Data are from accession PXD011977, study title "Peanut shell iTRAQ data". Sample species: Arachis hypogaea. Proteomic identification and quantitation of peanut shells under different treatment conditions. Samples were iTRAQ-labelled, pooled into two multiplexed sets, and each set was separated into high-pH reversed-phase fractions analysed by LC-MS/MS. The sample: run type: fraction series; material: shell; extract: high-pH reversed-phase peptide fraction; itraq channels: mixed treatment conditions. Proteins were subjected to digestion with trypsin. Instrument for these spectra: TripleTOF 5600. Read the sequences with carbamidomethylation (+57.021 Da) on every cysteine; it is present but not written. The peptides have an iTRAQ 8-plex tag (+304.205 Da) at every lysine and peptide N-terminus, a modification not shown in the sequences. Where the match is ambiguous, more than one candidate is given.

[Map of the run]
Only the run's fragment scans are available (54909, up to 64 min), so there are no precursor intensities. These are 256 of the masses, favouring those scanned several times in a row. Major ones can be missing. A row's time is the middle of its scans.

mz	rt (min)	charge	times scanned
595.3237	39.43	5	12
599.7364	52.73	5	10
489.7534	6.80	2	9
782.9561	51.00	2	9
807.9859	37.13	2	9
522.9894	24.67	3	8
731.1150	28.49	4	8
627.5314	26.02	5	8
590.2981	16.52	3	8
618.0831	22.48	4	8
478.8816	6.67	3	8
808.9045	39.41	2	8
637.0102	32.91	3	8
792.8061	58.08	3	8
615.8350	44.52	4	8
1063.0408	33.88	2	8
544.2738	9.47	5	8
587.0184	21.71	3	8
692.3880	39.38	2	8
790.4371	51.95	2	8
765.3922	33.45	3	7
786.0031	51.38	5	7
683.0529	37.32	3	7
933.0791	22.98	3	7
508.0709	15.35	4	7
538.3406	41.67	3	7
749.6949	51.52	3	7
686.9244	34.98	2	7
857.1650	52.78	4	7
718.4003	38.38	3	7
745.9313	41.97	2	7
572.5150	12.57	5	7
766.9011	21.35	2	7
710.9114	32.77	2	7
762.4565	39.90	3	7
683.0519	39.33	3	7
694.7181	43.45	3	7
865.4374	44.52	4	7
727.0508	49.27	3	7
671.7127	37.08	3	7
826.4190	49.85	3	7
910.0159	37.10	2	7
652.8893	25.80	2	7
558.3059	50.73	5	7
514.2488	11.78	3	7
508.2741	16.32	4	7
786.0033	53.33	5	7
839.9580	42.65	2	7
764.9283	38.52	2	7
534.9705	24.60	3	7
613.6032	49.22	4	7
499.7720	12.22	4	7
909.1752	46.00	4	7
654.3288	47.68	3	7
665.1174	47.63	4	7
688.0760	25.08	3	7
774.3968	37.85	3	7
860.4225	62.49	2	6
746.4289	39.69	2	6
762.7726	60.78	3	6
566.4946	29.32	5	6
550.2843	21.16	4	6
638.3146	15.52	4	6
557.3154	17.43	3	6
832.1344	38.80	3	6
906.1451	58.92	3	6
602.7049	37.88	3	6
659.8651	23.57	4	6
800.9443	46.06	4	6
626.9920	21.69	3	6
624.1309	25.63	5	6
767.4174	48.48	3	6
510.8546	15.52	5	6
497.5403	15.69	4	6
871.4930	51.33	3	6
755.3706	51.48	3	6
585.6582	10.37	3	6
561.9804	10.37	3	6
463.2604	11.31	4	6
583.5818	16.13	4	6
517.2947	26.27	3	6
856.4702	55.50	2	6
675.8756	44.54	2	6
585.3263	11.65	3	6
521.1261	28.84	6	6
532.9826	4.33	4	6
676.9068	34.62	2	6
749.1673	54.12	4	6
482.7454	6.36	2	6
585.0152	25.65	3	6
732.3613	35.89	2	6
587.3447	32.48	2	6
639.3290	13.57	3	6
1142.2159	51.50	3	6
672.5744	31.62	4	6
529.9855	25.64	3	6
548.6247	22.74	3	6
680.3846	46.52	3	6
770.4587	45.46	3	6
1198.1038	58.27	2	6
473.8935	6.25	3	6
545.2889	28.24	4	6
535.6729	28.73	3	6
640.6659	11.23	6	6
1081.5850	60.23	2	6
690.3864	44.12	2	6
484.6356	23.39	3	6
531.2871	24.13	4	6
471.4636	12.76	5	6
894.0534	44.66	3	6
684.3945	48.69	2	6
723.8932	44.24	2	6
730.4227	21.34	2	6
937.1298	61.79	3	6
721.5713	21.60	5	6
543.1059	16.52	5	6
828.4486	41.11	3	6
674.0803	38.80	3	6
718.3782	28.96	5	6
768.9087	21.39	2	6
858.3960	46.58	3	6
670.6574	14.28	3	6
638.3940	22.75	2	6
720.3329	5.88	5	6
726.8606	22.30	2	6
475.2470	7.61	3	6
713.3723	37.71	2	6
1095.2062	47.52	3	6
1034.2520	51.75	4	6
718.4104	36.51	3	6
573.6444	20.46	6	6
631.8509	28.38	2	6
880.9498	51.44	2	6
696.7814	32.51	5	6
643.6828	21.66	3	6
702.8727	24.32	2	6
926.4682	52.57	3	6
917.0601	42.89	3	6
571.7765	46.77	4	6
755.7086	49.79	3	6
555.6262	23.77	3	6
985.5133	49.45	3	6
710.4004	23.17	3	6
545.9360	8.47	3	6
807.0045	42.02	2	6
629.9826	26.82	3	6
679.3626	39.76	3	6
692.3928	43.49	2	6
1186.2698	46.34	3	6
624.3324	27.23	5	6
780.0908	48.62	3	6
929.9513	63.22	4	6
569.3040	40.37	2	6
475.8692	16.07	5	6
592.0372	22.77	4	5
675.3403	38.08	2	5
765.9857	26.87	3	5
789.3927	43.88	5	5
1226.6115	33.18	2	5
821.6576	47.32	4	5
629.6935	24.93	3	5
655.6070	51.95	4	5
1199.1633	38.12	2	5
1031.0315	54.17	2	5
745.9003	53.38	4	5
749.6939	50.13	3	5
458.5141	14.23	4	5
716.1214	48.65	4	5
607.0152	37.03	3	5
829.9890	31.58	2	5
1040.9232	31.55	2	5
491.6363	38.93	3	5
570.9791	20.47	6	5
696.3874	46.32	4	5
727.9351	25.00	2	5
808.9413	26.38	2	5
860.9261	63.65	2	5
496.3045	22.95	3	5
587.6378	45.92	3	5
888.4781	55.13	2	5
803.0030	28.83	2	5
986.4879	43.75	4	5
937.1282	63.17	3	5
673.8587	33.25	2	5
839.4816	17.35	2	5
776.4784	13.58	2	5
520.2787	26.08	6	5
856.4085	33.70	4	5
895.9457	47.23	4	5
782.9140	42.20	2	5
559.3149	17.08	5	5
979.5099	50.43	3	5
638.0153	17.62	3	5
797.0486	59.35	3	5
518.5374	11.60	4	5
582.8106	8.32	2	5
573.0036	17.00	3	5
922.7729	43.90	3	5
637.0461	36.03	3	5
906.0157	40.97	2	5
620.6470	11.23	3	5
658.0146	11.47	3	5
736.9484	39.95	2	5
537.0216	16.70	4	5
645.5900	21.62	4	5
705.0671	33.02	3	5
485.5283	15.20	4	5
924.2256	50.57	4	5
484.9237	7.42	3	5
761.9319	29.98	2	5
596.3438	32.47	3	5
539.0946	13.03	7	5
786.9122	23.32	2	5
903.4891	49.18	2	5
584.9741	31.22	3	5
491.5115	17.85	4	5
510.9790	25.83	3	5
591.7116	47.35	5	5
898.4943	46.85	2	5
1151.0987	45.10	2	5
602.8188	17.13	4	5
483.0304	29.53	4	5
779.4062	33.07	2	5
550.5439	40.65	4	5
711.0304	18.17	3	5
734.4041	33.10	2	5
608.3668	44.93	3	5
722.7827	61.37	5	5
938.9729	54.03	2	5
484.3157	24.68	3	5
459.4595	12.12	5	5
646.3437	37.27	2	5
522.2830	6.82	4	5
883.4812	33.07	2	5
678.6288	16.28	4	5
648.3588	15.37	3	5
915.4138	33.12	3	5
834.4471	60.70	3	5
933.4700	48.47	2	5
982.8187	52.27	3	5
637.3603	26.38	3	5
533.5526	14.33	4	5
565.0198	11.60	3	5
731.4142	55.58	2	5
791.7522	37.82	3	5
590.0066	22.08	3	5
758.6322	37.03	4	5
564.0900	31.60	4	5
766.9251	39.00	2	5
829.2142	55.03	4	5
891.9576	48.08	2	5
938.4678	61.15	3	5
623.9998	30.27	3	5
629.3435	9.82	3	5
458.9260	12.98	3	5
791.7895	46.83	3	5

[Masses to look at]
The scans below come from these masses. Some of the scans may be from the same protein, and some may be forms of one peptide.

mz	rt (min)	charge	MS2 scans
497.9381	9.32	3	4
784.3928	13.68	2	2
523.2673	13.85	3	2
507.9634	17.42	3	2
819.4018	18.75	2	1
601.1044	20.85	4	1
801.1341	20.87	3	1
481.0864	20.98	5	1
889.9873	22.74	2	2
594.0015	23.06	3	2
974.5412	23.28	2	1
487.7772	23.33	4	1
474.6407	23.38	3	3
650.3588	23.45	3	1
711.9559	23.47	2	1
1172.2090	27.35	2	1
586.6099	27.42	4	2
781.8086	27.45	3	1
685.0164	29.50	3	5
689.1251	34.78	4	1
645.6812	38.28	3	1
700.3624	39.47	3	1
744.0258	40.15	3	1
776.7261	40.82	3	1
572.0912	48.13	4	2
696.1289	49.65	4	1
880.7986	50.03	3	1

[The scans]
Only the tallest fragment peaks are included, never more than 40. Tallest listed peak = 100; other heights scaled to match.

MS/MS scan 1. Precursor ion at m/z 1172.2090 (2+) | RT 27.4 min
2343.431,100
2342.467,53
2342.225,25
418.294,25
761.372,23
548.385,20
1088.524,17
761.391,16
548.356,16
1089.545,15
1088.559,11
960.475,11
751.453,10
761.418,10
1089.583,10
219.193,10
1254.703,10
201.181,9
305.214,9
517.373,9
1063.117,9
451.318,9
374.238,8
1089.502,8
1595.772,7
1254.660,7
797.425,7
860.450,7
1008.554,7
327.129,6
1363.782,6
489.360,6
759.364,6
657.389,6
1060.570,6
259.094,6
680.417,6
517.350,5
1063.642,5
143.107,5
Fragment annotation:
- y1, 451.318
- b1, 418.294
- b2, 517.373
- b3, 680.417
- b4, 751.453
- b7, 1008.554
- b10, 1363.782
- a2, 489.360
- precursor, 2343.431
Peptide call: LVYAGAELELKPK - high, 90%

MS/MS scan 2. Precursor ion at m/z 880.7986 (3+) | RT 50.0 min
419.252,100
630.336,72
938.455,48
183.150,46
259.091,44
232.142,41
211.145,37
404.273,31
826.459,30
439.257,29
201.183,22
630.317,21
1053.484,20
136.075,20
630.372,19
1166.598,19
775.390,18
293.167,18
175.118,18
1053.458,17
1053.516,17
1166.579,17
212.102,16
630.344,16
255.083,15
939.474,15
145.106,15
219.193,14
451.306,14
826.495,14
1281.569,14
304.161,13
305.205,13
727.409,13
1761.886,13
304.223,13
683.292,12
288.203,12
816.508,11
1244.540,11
Fragment annotation:
- y1, 175.118
- y2, 232.142
- y7, 775.390
- y8, 938.455
- y9, 1053.484
- y10, 1166.579
- b1, 419.252
- b3, 630.344
- b4, 727.409
- b5, 826.459
- Y immonium, 136.075
Peptide call: NPNPVPIPLIDIN(deam)YLVESDGR - very high, 99%

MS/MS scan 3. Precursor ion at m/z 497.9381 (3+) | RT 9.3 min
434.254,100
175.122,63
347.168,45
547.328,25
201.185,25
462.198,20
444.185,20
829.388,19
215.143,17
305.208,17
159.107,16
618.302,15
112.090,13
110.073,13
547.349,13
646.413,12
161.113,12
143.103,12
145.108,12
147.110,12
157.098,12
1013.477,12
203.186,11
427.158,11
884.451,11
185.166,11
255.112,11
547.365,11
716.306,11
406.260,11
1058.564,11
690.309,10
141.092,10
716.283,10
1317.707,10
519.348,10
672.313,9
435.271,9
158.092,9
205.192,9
Fragment annotation:
- y1, 175.122
- y3, 347.168
- y4, 462.198
- y5, 618.302
- y9, 1058.564
- b1, 434.254
- b2, 547.349
- b3, 646.413
- b9, 1317.707
- y1-NH3, 158.092
- y4-H2O, 444.185
- y6-NH3, 716.306
- y7-NH3, 829.388
- a1, 406.260
- a2, 519.348
Peptide call: EIVLDRDGDR - very high, 99%

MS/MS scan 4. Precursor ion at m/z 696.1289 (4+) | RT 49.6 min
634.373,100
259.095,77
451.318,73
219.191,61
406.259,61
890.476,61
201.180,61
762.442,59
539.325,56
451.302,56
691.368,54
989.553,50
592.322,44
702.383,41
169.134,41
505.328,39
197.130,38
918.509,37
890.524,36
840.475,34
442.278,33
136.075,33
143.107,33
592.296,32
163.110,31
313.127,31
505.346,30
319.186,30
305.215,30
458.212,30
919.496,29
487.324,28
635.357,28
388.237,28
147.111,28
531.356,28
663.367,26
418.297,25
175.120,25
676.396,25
Fragment annotation:
- y1, 451.318
- y5, 840.475
- b1, 406.259
- b2, 505.328
- b3, 634.373
- b4, 762.442
- b5, 890.476
- b6, 989.553
- y4-NH3, 676.396
- b2-H2O, 487.324
Peptide call: TVEQQVLESNPVLEAFGNAK - high, 90%

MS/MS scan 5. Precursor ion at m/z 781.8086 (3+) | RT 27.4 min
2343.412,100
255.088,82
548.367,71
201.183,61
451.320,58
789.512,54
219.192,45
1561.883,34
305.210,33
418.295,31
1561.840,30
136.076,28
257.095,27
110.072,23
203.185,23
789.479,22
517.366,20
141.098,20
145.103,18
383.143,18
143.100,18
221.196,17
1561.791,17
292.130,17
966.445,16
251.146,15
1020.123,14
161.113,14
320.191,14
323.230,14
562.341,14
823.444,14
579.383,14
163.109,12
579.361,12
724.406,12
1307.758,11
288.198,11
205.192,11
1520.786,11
Same neutral mass as scan 1, in a different charge state and at about the same time. The peaks in common include that scan's b1, b2 and y1.
Fragment annotation:
- y1, 451.320
- y2, 548.367
- b1, 418.295
- b2, 517.366
- Y immonium, 136.076
- intact tag, 305.210
Peptide call: LVYAGAELELKPK - moderate, 75%

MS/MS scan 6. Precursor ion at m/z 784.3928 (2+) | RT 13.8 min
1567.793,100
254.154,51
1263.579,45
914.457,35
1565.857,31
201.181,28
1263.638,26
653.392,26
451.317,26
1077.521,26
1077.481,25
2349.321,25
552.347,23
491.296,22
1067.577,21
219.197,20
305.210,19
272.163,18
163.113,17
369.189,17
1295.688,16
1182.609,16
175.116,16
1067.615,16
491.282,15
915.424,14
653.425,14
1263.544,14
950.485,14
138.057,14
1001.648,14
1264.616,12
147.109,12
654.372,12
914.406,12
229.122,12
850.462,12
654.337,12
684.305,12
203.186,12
Fragment annotation:
- y1, 175.116
- y7, 914.457
- y8, 1077.521
- b1, 491.296
- b4, 850.462
- b7, 1264.616
- precursor, 1567.793
- intact tag, 305.210
Peptide call: WYPVHNYER - high, 90%

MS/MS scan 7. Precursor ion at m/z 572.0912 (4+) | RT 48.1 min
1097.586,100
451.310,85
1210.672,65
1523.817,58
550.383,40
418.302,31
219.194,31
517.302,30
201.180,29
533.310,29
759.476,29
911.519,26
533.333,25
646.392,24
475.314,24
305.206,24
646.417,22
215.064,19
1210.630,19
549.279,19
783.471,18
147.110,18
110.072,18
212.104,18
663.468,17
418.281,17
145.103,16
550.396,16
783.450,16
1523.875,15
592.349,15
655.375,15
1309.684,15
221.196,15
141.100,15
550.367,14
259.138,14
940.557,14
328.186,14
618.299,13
Fragment annotation:
- y1, 451.310
- y2, 550.383
- y3, 663.468
- b1, 418.302
- b2, 533.333
- b3, 646.417
- b4, 783.471
- b5, 911.519
- b7, 1097.586
- b8, 1210.672
- b9++, 655.375
- b11, 1523.817
- int DLV, 328.186
- H immonium, 110.072
Peptide call: IN(deam)LHQADLVVDVLVK - very high, 99%

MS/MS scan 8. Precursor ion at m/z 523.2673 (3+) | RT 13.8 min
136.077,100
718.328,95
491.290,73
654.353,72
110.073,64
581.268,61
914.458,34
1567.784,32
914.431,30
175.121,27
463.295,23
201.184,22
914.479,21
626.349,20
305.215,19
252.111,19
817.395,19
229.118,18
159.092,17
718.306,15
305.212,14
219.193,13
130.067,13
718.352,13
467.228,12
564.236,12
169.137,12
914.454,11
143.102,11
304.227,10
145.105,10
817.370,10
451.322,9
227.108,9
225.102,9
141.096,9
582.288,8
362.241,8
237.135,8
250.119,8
The same neutral mass as scan 6, in a different charge state and at about the same time. Shared peaks include that scan's b1, y1 and y7.
Fragment annotation:
- y1, 175.121
- y3, 467.228
- y4, 581.268
- y5, 718.328
- y6, 817.395
- y7, 914.454
- b1, 491.290
- b2, 654.353
- y4-NH3, 564.236
- a1, 463.295
- a2, 626.349
- int VH, 237.135
- int HN, 252.111
- H immonium, 110.073
- Y immonium, 136.077
- W immonium, 159.092
- intact tag, 305.212
Peptide call: WYPVHNYER - very high, 99%

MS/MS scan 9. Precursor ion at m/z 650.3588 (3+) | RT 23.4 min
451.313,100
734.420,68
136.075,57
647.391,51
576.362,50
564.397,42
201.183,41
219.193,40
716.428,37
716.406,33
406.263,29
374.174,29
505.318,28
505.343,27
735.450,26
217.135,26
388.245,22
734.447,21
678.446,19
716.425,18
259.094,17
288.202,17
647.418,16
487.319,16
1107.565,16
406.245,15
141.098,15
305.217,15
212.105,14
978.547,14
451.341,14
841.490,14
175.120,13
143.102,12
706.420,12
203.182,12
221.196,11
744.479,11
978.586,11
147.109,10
Fragment annotation:
- y1, 451.313
- y2, 564.397
- y3, 678.446
- y4, 841.490
- b1, 406.263
- b2, 505.318
- b3, 576.362
- b4, 647.391
- b5, 734.447
- b7, 978.547
- b2-H2O, 487.319
- b5-H2O, 716.425
- Y immonium, 136.075
- b5 isotope, 735.450
Peptide call: TVAASPFEYNLK with an M+1 precursor - moderate, 75%

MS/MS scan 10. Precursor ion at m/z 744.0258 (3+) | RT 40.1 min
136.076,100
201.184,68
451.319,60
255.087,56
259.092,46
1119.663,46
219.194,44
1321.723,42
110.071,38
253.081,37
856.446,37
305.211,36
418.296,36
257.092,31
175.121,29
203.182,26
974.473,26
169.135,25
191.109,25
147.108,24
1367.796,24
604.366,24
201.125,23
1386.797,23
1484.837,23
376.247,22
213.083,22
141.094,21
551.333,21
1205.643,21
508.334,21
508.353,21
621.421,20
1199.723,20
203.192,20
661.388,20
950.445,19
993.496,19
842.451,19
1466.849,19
Fragment annotation:
- y1, 175.121
- y8, 993.496
- b1, 376.247
- b3, 604.366
- intact tag, 305.211
Peptide call: ALDTTECAAM(ox)VNTNSRR - low, 40%

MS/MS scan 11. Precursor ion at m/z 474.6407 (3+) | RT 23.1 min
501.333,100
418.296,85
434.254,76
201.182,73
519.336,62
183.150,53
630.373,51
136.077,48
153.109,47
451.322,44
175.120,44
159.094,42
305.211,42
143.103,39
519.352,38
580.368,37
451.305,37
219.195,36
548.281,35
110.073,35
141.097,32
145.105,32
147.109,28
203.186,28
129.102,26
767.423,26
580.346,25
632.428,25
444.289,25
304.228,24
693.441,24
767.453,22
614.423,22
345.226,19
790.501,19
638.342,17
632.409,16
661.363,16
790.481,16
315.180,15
Fragment annotation:
- y1, 451.322
- y2, 580.368
- y3, 693.441
- y4, 790.501
- b1, 418.296
- b2, 519.352
- b3, 632.428
- b2-H2O, 501.333
- b3-H2O, 614.423
Peptide call: LTLPLEK - high, 95%

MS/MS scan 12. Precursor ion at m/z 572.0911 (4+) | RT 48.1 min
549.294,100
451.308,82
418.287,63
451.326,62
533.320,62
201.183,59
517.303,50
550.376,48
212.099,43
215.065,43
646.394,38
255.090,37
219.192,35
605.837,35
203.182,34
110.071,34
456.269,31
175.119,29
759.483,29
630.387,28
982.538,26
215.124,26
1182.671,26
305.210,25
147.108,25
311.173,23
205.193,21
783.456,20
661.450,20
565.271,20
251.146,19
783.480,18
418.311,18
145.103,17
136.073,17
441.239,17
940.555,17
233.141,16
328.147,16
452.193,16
The same precursor as scan 7 and at about the same time. Recurring here: that scan's b2, b4 and y2.
Fragment annotation:
- y1, 451.326
- y2, 550.376
- b1, 418.287
- b2, 533.320
- b3, 646.394
- b4, 783.456
- b5++, 456.269
- b6, 982.538
- b7++, 549.294
- b8++, 605.837
- H immonium, 110.071
- intact tag, 305.210
Peptide call: IN(deam)LHQADLVVDVLVK - very high, 99%

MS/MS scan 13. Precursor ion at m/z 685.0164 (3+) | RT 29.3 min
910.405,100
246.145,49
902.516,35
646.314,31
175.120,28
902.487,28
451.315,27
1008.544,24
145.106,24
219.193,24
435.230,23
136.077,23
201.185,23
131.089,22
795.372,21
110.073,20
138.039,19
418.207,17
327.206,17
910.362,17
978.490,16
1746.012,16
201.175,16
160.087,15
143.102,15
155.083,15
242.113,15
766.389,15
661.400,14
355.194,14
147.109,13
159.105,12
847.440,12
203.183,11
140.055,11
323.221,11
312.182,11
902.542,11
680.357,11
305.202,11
Fragment annotation:
- y1, 175.120
- y3, 435.230
- y5, 661.400
- y8, 902.516
- b3, 680.357
- b4, 795.372
- b5, 910.405
- y3-NH3, 418.207
- int PGS, 242.113
- int PGSI, 355.194
- Y immonium, 136.077
Peptide call: Q(-nh3)TYDDIQPGSIIPYR - moderate, 70%

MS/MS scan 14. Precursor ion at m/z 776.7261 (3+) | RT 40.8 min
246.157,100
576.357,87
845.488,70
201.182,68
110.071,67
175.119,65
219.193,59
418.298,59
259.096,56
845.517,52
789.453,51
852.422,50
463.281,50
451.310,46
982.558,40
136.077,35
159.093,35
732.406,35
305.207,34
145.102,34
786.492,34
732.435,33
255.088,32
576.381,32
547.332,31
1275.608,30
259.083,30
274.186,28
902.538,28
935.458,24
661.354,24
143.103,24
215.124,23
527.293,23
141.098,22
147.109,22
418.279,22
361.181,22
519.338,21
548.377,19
Fragment annotation:
- y1, 175.119
- y2, 246.157
- y3, 361.181
- y11, 1275.608
- b1, 418.298
- b4, 732.406
- b5, 845.517
- b6, 982.558
- H immonium, 110.071
Peptide call: LQDALHAMQIQVDEAN(deam)AR - low, 60%

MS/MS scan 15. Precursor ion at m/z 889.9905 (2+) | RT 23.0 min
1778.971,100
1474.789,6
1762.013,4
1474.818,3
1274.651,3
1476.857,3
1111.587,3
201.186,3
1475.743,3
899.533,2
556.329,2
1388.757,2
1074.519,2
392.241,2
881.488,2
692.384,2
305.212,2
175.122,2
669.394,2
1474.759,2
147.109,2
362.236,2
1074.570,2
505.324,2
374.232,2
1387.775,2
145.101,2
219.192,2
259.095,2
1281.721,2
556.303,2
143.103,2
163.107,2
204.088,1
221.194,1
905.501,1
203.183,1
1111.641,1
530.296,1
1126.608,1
Fragment annotation:
- y1, 175.122
- y4, 530.296
- y9, 1074.570
- y11, 1274.651
- y12, 1387.775
- b1, 392.241
- b2, 505.324
- b11-NH3, 1474.759
- precursor-NH3++, 881.488
- precursor, 1778.971
- intact tag, 305.212
Peptide call: SLSLSEQSINQLR - high, 90%

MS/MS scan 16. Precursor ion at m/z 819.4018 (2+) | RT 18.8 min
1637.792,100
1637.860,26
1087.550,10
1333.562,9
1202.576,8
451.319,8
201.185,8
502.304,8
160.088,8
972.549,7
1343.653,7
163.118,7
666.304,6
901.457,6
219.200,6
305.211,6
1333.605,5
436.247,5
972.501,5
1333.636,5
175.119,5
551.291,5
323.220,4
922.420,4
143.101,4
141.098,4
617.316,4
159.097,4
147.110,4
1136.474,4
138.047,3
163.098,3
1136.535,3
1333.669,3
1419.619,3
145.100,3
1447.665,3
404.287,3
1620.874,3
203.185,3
Fragment annotation:
- y1, 175.119
- y4, 502.304
- y5, 617.316
- y9, 901.457
- y10, 972.501
- y11, 1087.550
- y12, 1202.576
- b1, 436.247
- b2, 551.291
- b3, 666.304
- b7, 922.420
- b9, 1136.535
- intact tag, 305.211
Peptide call: MDDAGGAVDEVVR - very high, 99%

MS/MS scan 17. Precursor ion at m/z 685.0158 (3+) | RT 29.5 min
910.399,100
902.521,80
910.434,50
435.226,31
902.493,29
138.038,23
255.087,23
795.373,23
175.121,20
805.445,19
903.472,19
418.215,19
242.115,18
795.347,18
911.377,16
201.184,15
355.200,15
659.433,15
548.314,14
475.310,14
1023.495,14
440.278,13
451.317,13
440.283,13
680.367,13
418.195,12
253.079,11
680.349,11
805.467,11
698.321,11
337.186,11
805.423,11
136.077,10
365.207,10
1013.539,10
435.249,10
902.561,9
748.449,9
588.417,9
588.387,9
Fragment annotation:
- y1, 175.121
- y3, 435.226
- y4, 548.314
- y6, 748.449
- y7, 805.467
- y8, 902.521
- b3, 680.349
- b4, 795.373
- b5, 910.399
- b6, 1023.495
- y3-NH3, 418.215
- y9-NH3, 1013.539
- Y immonium, 136.077
Peptide call: Q(-nh3)TYDDIQPGSIIPYR - moderate, 70%

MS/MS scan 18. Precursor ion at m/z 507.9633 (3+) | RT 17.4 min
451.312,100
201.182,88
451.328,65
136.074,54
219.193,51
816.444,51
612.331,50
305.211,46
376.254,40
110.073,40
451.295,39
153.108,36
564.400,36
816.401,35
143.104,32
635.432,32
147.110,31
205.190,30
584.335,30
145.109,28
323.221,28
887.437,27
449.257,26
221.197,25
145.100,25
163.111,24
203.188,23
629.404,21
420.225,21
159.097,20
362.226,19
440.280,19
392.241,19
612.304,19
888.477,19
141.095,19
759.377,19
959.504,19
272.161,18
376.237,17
Fragment annotation:
- y1, 451.312
- y2, 564.400
- y3, 635.432
- b1, 392.241
- b2, 449.257
- b3, 612.331
- b4, 759.377
- b5, 816.401
- b6, 887.437
- a3, 584.335
- Y immonium, 136.074
- intact tag, 305.211
Peptide call: SGYFGAAIK - very high, 99%

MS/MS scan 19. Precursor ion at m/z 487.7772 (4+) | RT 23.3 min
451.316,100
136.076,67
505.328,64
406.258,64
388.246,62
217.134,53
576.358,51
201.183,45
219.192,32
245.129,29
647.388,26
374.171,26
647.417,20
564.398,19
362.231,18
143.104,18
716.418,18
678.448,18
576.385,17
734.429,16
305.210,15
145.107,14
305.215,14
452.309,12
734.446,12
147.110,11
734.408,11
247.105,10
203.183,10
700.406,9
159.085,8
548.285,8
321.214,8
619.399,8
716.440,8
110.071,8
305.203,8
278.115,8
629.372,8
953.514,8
Fragment annotation:
- y1, 451.316
- y2, 564.398
- y3, 678.448
- b1, 406.258
- b2, 505.328
- b3, 576.358
- b5, 734.429
- y5-NH3, 953.514
- b5-H2O, 716.418
- int PF-CO, 217.134
- int PF, 245.129
- int PFE, 374.171
- Y immonium, 136.076
- intact tag, 305.210
Peptide call: TVAASPFEYNLK - very high, 99%

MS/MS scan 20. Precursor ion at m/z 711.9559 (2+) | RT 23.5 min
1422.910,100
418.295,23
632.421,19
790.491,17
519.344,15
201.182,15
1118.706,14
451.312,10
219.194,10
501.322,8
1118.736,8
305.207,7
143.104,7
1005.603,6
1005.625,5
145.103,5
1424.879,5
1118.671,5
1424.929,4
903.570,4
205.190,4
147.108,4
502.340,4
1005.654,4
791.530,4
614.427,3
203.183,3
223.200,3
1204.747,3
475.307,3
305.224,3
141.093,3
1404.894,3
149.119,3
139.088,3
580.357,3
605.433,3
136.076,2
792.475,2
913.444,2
Fragment annotation:
- y1, 451.312
- y2, 580.357
- y4, 790.491
- y5, 903.570
- b1, 418.295
- b2, 519.344
- b3, 632.421
- b2-H2O, 501.322
- b3-H2O, 614.427
Peptide call: LTLPLEK with an M+1 precursor - high, 95%

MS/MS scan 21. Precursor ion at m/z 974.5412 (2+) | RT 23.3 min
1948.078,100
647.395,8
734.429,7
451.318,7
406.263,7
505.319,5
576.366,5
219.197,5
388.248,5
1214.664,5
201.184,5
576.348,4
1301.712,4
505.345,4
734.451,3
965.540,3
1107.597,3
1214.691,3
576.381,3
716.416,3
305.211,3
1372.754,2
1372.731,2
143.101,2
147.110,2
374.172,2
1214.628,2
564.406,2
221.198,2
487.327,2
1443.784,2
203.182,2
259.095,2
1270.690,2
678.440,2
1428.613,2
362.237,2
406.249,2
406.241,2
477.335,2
Same neutral mass as scan 19, at another charge and at about the same time. The peaks in common include that scan's b1, b2, b3, b5, y1, y2 and y3.
Fragment annotation:
- y1, 451.318
- y2, 564.406
- y3, 678.440
- y7, 1214.664
- y8, 1301.712
- y9, 1372.731
- y10, 1443.784
- b1, 406.263
- b2, 505.319
- b3, 576.366
- b4, 647.395
- b5, 734.429
- b8, 1107.597
- b2-H2O, 487.327
- b5-H2O, 716.416
- a2, 477.335
- precursor-H2O++, 965.540
- int PFE, 374.172
- intact tag, 305.211
Peptide call: TVAASPFEYNLK - very high, 99%

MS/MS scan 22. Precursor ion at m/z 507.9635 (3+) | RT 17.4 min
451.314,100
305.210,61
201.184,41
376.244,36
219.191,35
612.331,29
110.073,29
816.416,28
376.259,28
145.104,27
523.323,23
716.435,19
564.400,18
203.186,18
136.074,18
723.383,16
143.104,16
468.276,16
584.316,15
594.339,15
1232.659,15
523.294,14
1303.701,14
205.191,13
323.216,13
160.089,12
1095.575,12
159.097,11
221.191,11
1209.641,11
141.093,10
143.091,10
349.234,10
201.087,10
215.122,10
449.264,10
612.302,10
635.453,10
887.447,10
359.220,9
The same precursor as scan 18 and at about the same time. Recurring here: scan 18's b2, b3, b5, b6, y1 and y2.
Fragment annotation:
- y1, 451.314
- y2, 564.400
- b2, 449.264
- b3, 612.331
- b5, 816.416
- b6, 887.447
- Y immonium, 136.074
- intact tag, 305.210
Peptide call: SGYFGAAIK - very high, 99%

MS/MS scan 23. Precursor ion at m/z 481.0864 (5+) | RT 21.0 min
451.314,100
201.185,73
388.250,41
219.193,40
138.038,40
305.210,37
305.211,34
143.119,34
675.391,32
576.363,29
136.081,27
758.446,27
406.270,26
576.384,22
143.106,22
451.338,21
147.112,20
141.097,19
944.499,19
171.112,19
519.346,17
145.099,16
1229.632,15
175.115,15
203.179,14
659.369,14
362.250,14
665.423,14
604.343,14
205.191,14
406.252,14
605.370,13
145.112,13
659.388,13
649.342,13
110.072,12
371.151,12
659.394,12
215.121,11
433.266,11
Fragment annotation:
- y1, 451.314
- y3, 665.423
- b4, 675.391
- a2, 519.346
- a3, 576.363
- intact tag, 305.211
Peptide call: IEGAIGFGKPSADVK - low, 55%; or IKYIGLSEVSASTIRR - very low, 5%
The fragments do not clearly separate these candidates.

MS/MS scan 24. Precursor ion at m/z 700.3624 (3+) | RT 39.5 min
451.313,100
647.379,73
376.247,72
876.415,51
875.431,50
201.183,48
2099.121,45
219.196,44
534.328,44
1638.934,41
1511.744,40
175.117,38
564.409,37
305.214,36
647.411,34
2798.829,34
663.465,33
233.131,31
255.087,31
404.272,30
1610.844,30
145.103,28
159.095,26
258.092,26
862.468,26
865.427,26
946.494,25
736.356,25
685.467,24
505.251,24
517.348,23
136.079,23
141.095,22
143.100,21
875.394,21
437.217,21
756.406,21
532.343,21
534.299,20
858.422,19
Fragment annotation:
- y1, 175.117
- y4, 505.251
- y7, 875.431
- b1, 376.247
- b3, 534.328
- b4, 647.411
- precursor, 2099.121
- Y immonium, 136.079
- intact tag, 305.214
Peptide call: ATGIPYVFAPCIAVCR - high, 90%

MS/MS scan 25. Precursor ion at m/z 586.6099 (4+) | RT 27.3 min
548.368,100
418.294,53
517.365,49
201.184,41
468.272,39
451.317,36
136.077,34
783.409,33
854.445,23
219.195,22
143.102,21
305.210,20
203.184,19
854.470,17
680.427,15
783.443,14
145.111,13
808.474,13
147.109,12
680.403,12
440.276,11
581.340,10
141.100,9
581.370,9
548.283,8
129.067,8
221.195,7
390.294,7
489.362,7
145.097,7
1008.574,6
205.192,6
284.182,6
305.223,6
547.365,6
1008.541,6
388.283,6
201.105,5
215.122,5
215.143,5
Same neutral mass as scan 1, at another charge and at about the same time. The peaks in common include that scan's b1, b2, b3, b7 and y1.
Fragment annotation:
- y1, 451.317
- y2, 548.368
- b1, 418.294
- b2, 517.365
- b3, 680.427
- b5, 808.474
- b7, 1008.574
- a1, 390.294
- a2, 489.362
- int AG, 129.067
- Y immonium, 136.077
- intact tag, 305.210
Peptide call: LVYAGAELELKPK - very high, 99%

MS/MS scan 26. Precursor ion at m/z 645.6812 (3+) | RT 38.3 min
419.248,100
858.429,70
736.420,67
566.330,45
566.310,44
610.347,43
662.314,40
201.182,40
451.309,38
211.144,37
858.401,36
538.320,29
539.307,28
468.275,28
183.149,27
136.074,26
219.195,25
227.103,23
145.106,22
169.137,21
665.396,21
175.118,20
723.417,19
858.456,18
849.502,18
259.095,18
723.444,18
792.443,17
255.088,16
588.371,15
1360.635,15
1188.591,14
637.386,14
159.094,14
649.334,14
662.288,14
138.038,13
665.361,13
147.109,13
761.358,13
Fragment annotation:
- y1, 175.118
- y6, 662.314
- y8, 858.429
- b1, 419.248
- b2, 566.330
- b3, 665.396
- b4, 736.420
- b5, 849.502
- a2, 538.320
- a3, 637.386
Peptide call: NFVAILDPVTGEAER - very high, 99%

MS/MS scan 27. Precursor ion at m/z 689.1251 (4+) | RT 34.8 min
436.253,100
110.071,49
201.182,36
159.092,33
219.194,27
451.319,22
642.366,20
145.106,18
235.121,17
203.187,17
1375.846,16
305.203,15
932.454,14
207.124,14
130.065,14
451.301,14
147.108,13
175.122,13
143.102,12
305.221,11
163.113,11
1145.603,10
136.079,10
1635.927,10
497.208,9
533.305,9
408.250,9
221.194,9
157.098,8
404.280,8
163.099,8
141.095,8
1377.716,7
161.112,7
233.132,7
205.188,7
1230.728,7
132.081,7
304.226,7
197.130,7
Fragment annotation:
- y1, 451.319
- b1, 436.253
- b2, 533.305
- b5, 932.454
- a3, 642.366
- H immonium, 110.071
- W immonium, 159.092
Peptide call: MPHFDWTGTLRPYPISVK - low, 60%

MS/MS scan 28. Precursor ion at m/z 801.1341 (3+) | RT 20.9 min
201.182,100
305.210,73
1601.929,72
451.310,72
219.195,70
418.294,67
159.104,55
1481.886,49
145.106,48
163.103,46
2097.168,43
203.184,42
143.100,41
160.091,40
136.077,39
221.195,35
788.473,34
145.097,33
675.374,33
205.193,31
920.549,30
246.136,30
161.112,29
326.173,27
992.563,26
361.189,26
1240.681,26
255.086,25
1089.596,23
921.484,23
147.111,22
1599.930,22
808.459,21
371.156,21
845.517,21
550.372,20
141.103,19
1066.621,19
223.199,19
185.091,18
Fragment annotation:
- y1, 451.310
- y6, 920.549
- b1, 418.294
- b5, 788.473
- b6, 845.517
- b7, 992.563
- b9, 1481.886
- int PSAD, 371.156
- intact tag, 305.210
Peptide call: IEGAIGFGKPSADVK - high, 90%

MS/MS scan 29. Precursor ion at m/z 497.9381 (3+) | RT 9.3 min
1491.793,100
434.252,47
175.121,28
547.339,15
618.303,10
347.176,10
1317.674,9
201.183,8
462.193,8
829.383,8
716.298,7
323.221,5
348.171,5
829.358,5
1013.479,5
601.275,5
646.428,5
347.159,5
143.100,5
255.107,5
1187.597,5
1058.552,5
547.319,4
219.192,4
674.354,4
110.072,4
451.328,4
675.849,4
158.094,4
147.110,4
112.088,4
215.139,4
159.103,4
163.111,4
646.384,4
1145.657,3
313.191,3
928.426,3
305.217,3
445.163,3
The same precursor as scan 3 and at about the same time. Shared peaks include that scan's b1, b2, y1, y4, y5 and y9.
Fragment annotation:
- y1, 175.121
- y4, 462.193
- y5, 618.303
- y9, 1058.552
- b1, 434.252
- b2, 547.339
- b7, 1145.657
- b9, 1317.674
- y1-NH3, 158.094
- y4-NH3, 445.163
- y5-NH3, 601.275
- y6-NH3, 716.298
- y7-NH3, 829.383
- R-NH3 immonium, 112.088
Peptide call: EIVLDRDGDR - very high, 99%

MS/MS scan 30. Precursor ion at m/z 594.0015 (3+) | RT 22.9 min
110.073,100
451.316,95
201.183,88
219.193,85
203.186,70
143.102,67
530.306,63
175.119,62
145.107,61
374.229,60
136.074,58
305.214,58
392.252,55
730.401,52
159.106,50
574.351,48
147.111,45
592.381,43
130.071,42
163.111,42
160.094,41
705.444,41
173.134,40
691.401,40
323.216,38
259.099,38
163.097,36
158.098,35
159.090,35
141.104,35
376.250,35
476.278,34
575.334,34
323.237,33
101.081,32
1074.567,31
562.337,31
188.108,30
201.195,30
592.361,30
Fragment annotation:
- y1, 175.119
- y4, 530.306
- y9, 1074.567
- b3, 592.361
- b4, 705.444
- b3-H2O, 574.351
- intact tag, 305.214
Peptide call: SLSLSEQSINQLR with an M+1 precursor - moderate, 70%

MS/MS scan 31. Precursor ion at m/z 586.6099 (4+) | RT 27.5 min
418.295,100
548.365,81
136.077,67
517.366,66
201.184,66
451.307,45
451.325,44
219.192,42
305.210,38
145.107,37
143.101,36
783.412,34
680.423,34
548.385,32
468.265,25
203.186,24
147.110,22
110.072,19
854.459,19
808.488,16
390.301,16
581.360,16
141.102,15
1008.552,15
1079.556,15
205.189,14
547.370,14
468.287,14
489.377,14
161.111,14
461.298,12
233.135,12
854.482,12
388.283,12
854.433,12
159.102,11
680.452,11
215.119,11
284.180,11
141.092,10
The same precursor as scan 25 and at about the same time. Recurring here: that scan's b1, b2, b3, b5, b7, y1 and y2.
Fragment annotation:
- y1, 451.325
- y2, 548.365
- y4++, 547.370
- b1, 418.295
- b2, 517.366
- b3, 680.423
- b5, 808.488
- b7, 1008.552
- a1, 390.301
- a2, 489.377
- Y immonium, 136.077
- intact tag, 305.210
Peptide call: LVYAGAELELKPK - very high, 99%

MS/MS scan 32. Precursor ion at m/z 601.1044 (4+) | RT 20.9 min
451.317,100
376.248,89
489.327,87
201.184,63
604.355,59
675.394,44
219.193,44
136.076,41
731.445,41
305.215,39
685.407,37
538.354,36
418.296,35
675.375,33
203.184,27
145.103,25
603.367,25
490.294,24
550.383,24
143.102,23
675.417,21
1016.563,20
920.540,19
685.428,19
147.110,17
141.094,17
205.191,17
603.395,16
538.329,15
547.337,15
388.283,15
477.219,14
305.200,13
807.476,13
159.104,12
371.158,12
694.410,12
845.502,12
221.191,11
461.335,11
The same neutral mass as scan 28, in a different charge state and at about the same time. Recurring here: that scan's b1, b6, y1 and y6.
Fragment annotation:
- y1, 451.317
- y2, 550.383
- y6, 920.540
- y10++, 807.476
- b1, 418.296
- b2, 547.337
- b3, 604.355
- b4, 675.394
- b6, 845.502
- int PSAD, 371.158
Peptide call: IEGAIGFGKPSADVK - very high, 99%

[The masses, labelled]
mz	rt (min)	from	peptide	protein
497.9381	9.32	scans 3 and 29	EIVLDRDGDR	Uncharacterized protein (A0A445D4P0)
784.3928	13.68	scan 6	WYPVHNYER	Uncharacterized protein (A0A445D4P0)
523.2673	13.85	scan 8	WYPVHNYER	Uncharacterized protein (A0A445D4P0)
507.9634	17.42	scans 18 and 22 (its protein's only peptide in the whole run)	SGYFGAAIK	Xyloglucan endotransglucosylase/hydrolase (A0A444Y7S6) (rests on one peptide)
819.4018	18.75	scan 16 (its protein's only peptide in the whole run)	MDDAGGAVDEVVR	Anaphase-promoting complex subunit 4-like WD40 domain-containing protein (A0A444WR04) (rests on one peptide)
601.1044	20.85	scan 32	IEGAIGFGKPSADVK	Water stress and hypersensitive response domain-containing protein (A0A445C427)
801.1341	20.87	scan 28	IEGAIGFGKPSADVK	Water stress and hypersensitive response domain-containing protein (A0A445C427)
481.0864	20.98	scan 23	IEGAIGFGKPSADVK (uncertain)	Water stress and hypersensitive response domain-containing protein (A0A445C427), if the peptide is right
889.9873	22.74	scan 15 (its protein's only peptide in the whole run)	SLSLSEQSINQLR	KIB1-4 beta-propeller domain-containing protein (A0A445CYL2) (rests on one peptide)
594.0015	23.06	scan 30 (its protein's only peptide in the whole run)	SLSLSEQSINQLR with an M+1 precursor (uncertain)	KIB1-4 beta-propeller domain-containing protein (A0A445CYL2), if the peptide is right (rests on one peptide)
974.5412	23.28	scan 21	TVAASPFEYNLK	La protein (A0A444X700)
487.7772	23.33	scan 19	TVAASPFEYNLK	La protein (A0A444X700)
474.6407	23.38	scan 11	LTLPLEK	Water stress and hypersensitive response domain-containing protein (A0A445C427)
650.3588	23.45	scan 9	TVAASPFEYNLK with an M+1 precursor (uncertain)	La protein (A0A444X700), if the peptide is right
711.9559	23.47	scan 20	LTLPLEK with an M+1 precursor	Water stress and hypersensitive response domain-containing protein (A0A445C427)
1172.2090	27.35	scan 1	LVYAGAELELKPK	La protein (A0A444X700)
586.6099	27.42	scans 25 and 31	LVYAGAELELKPK	La protein (A0A444X700)
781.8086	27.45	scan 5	LVYAGAELELKPK (uncertain)	La protein (A0A444X700), if the peptide is right
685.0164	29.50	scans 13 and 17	Q(-nh3)TYDDIQPGSIIPYR (uncertain)	Water stress and hypersensitive response domain-containing protein (A0A445C427), if the peptide is right
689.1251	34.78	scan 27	MPHFDWTGTLRPYPISVK (uncertain)	Methionine aminopeptidase (A0A445E755), if the peptide is right
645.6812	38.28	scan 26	NFVAILDPVTGEAER	La protein (A0A444X700)
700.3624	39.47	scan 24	ATGIPYVFAPCIAVCR	Beta-glucosidase (A0A444ZDQ2)
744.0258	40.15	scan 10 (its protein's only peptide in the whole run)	ALDTTECAAM(ox)VNTNSRR (only a guess)	Uncharacterized protein (A0A445AYM0), if the peptide is right (rests on one peptide)
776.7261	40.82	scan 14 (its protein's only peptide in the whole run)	LQDALHAMQIQVDEAN(deam)AR (uncertain)	Uncharacterized protein (A0A444WN32), if the peptide is right (rests on one peptide)
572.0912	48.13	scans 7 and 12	IN(deam)LHQADLVVDVLVK	Water stress and hypersensitive response domain-containing protein (A0A445C427)
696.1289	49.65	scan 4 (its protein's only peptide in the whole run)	TVEQQVLESNPVLEAFGNAK	Uncharacterized protein (A0A444WN32) (rests on one peptide)
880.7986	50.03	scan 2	NPNPVPIPLIDIN(deam)YLVESDGR	Water stress and hypersensitive response domain-containing protein (A0A445C427)

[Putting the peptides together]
- Scans 1, 19, 21, 25, 26 and 31: 3 peptides of La protein (Ahy_B10g104983, A0A444X700). These scans cover residues 117-128, 179-191 and 402-416 of its 468 residues. Scans 5 and 9 may belong here too.
- Scans 2, 7, 11, 12, 20, 28 and 32: 4 peptides of Water stress and hypersensitive response domain-containing protein (Ahy_A07g031510, A0A445C427). These scans cover residues 47-61, 68-103 and 166-172 of its 324 residues. Scans 13, 17 and 23 may belong here too.
- Scans 3, 6, 8 and 29: 2 peptides of Uncharacterized protein (Ahy_A05g023777, A0A445D4P0). These scans cover residues 21-30 and 44-52 of its 214 residues.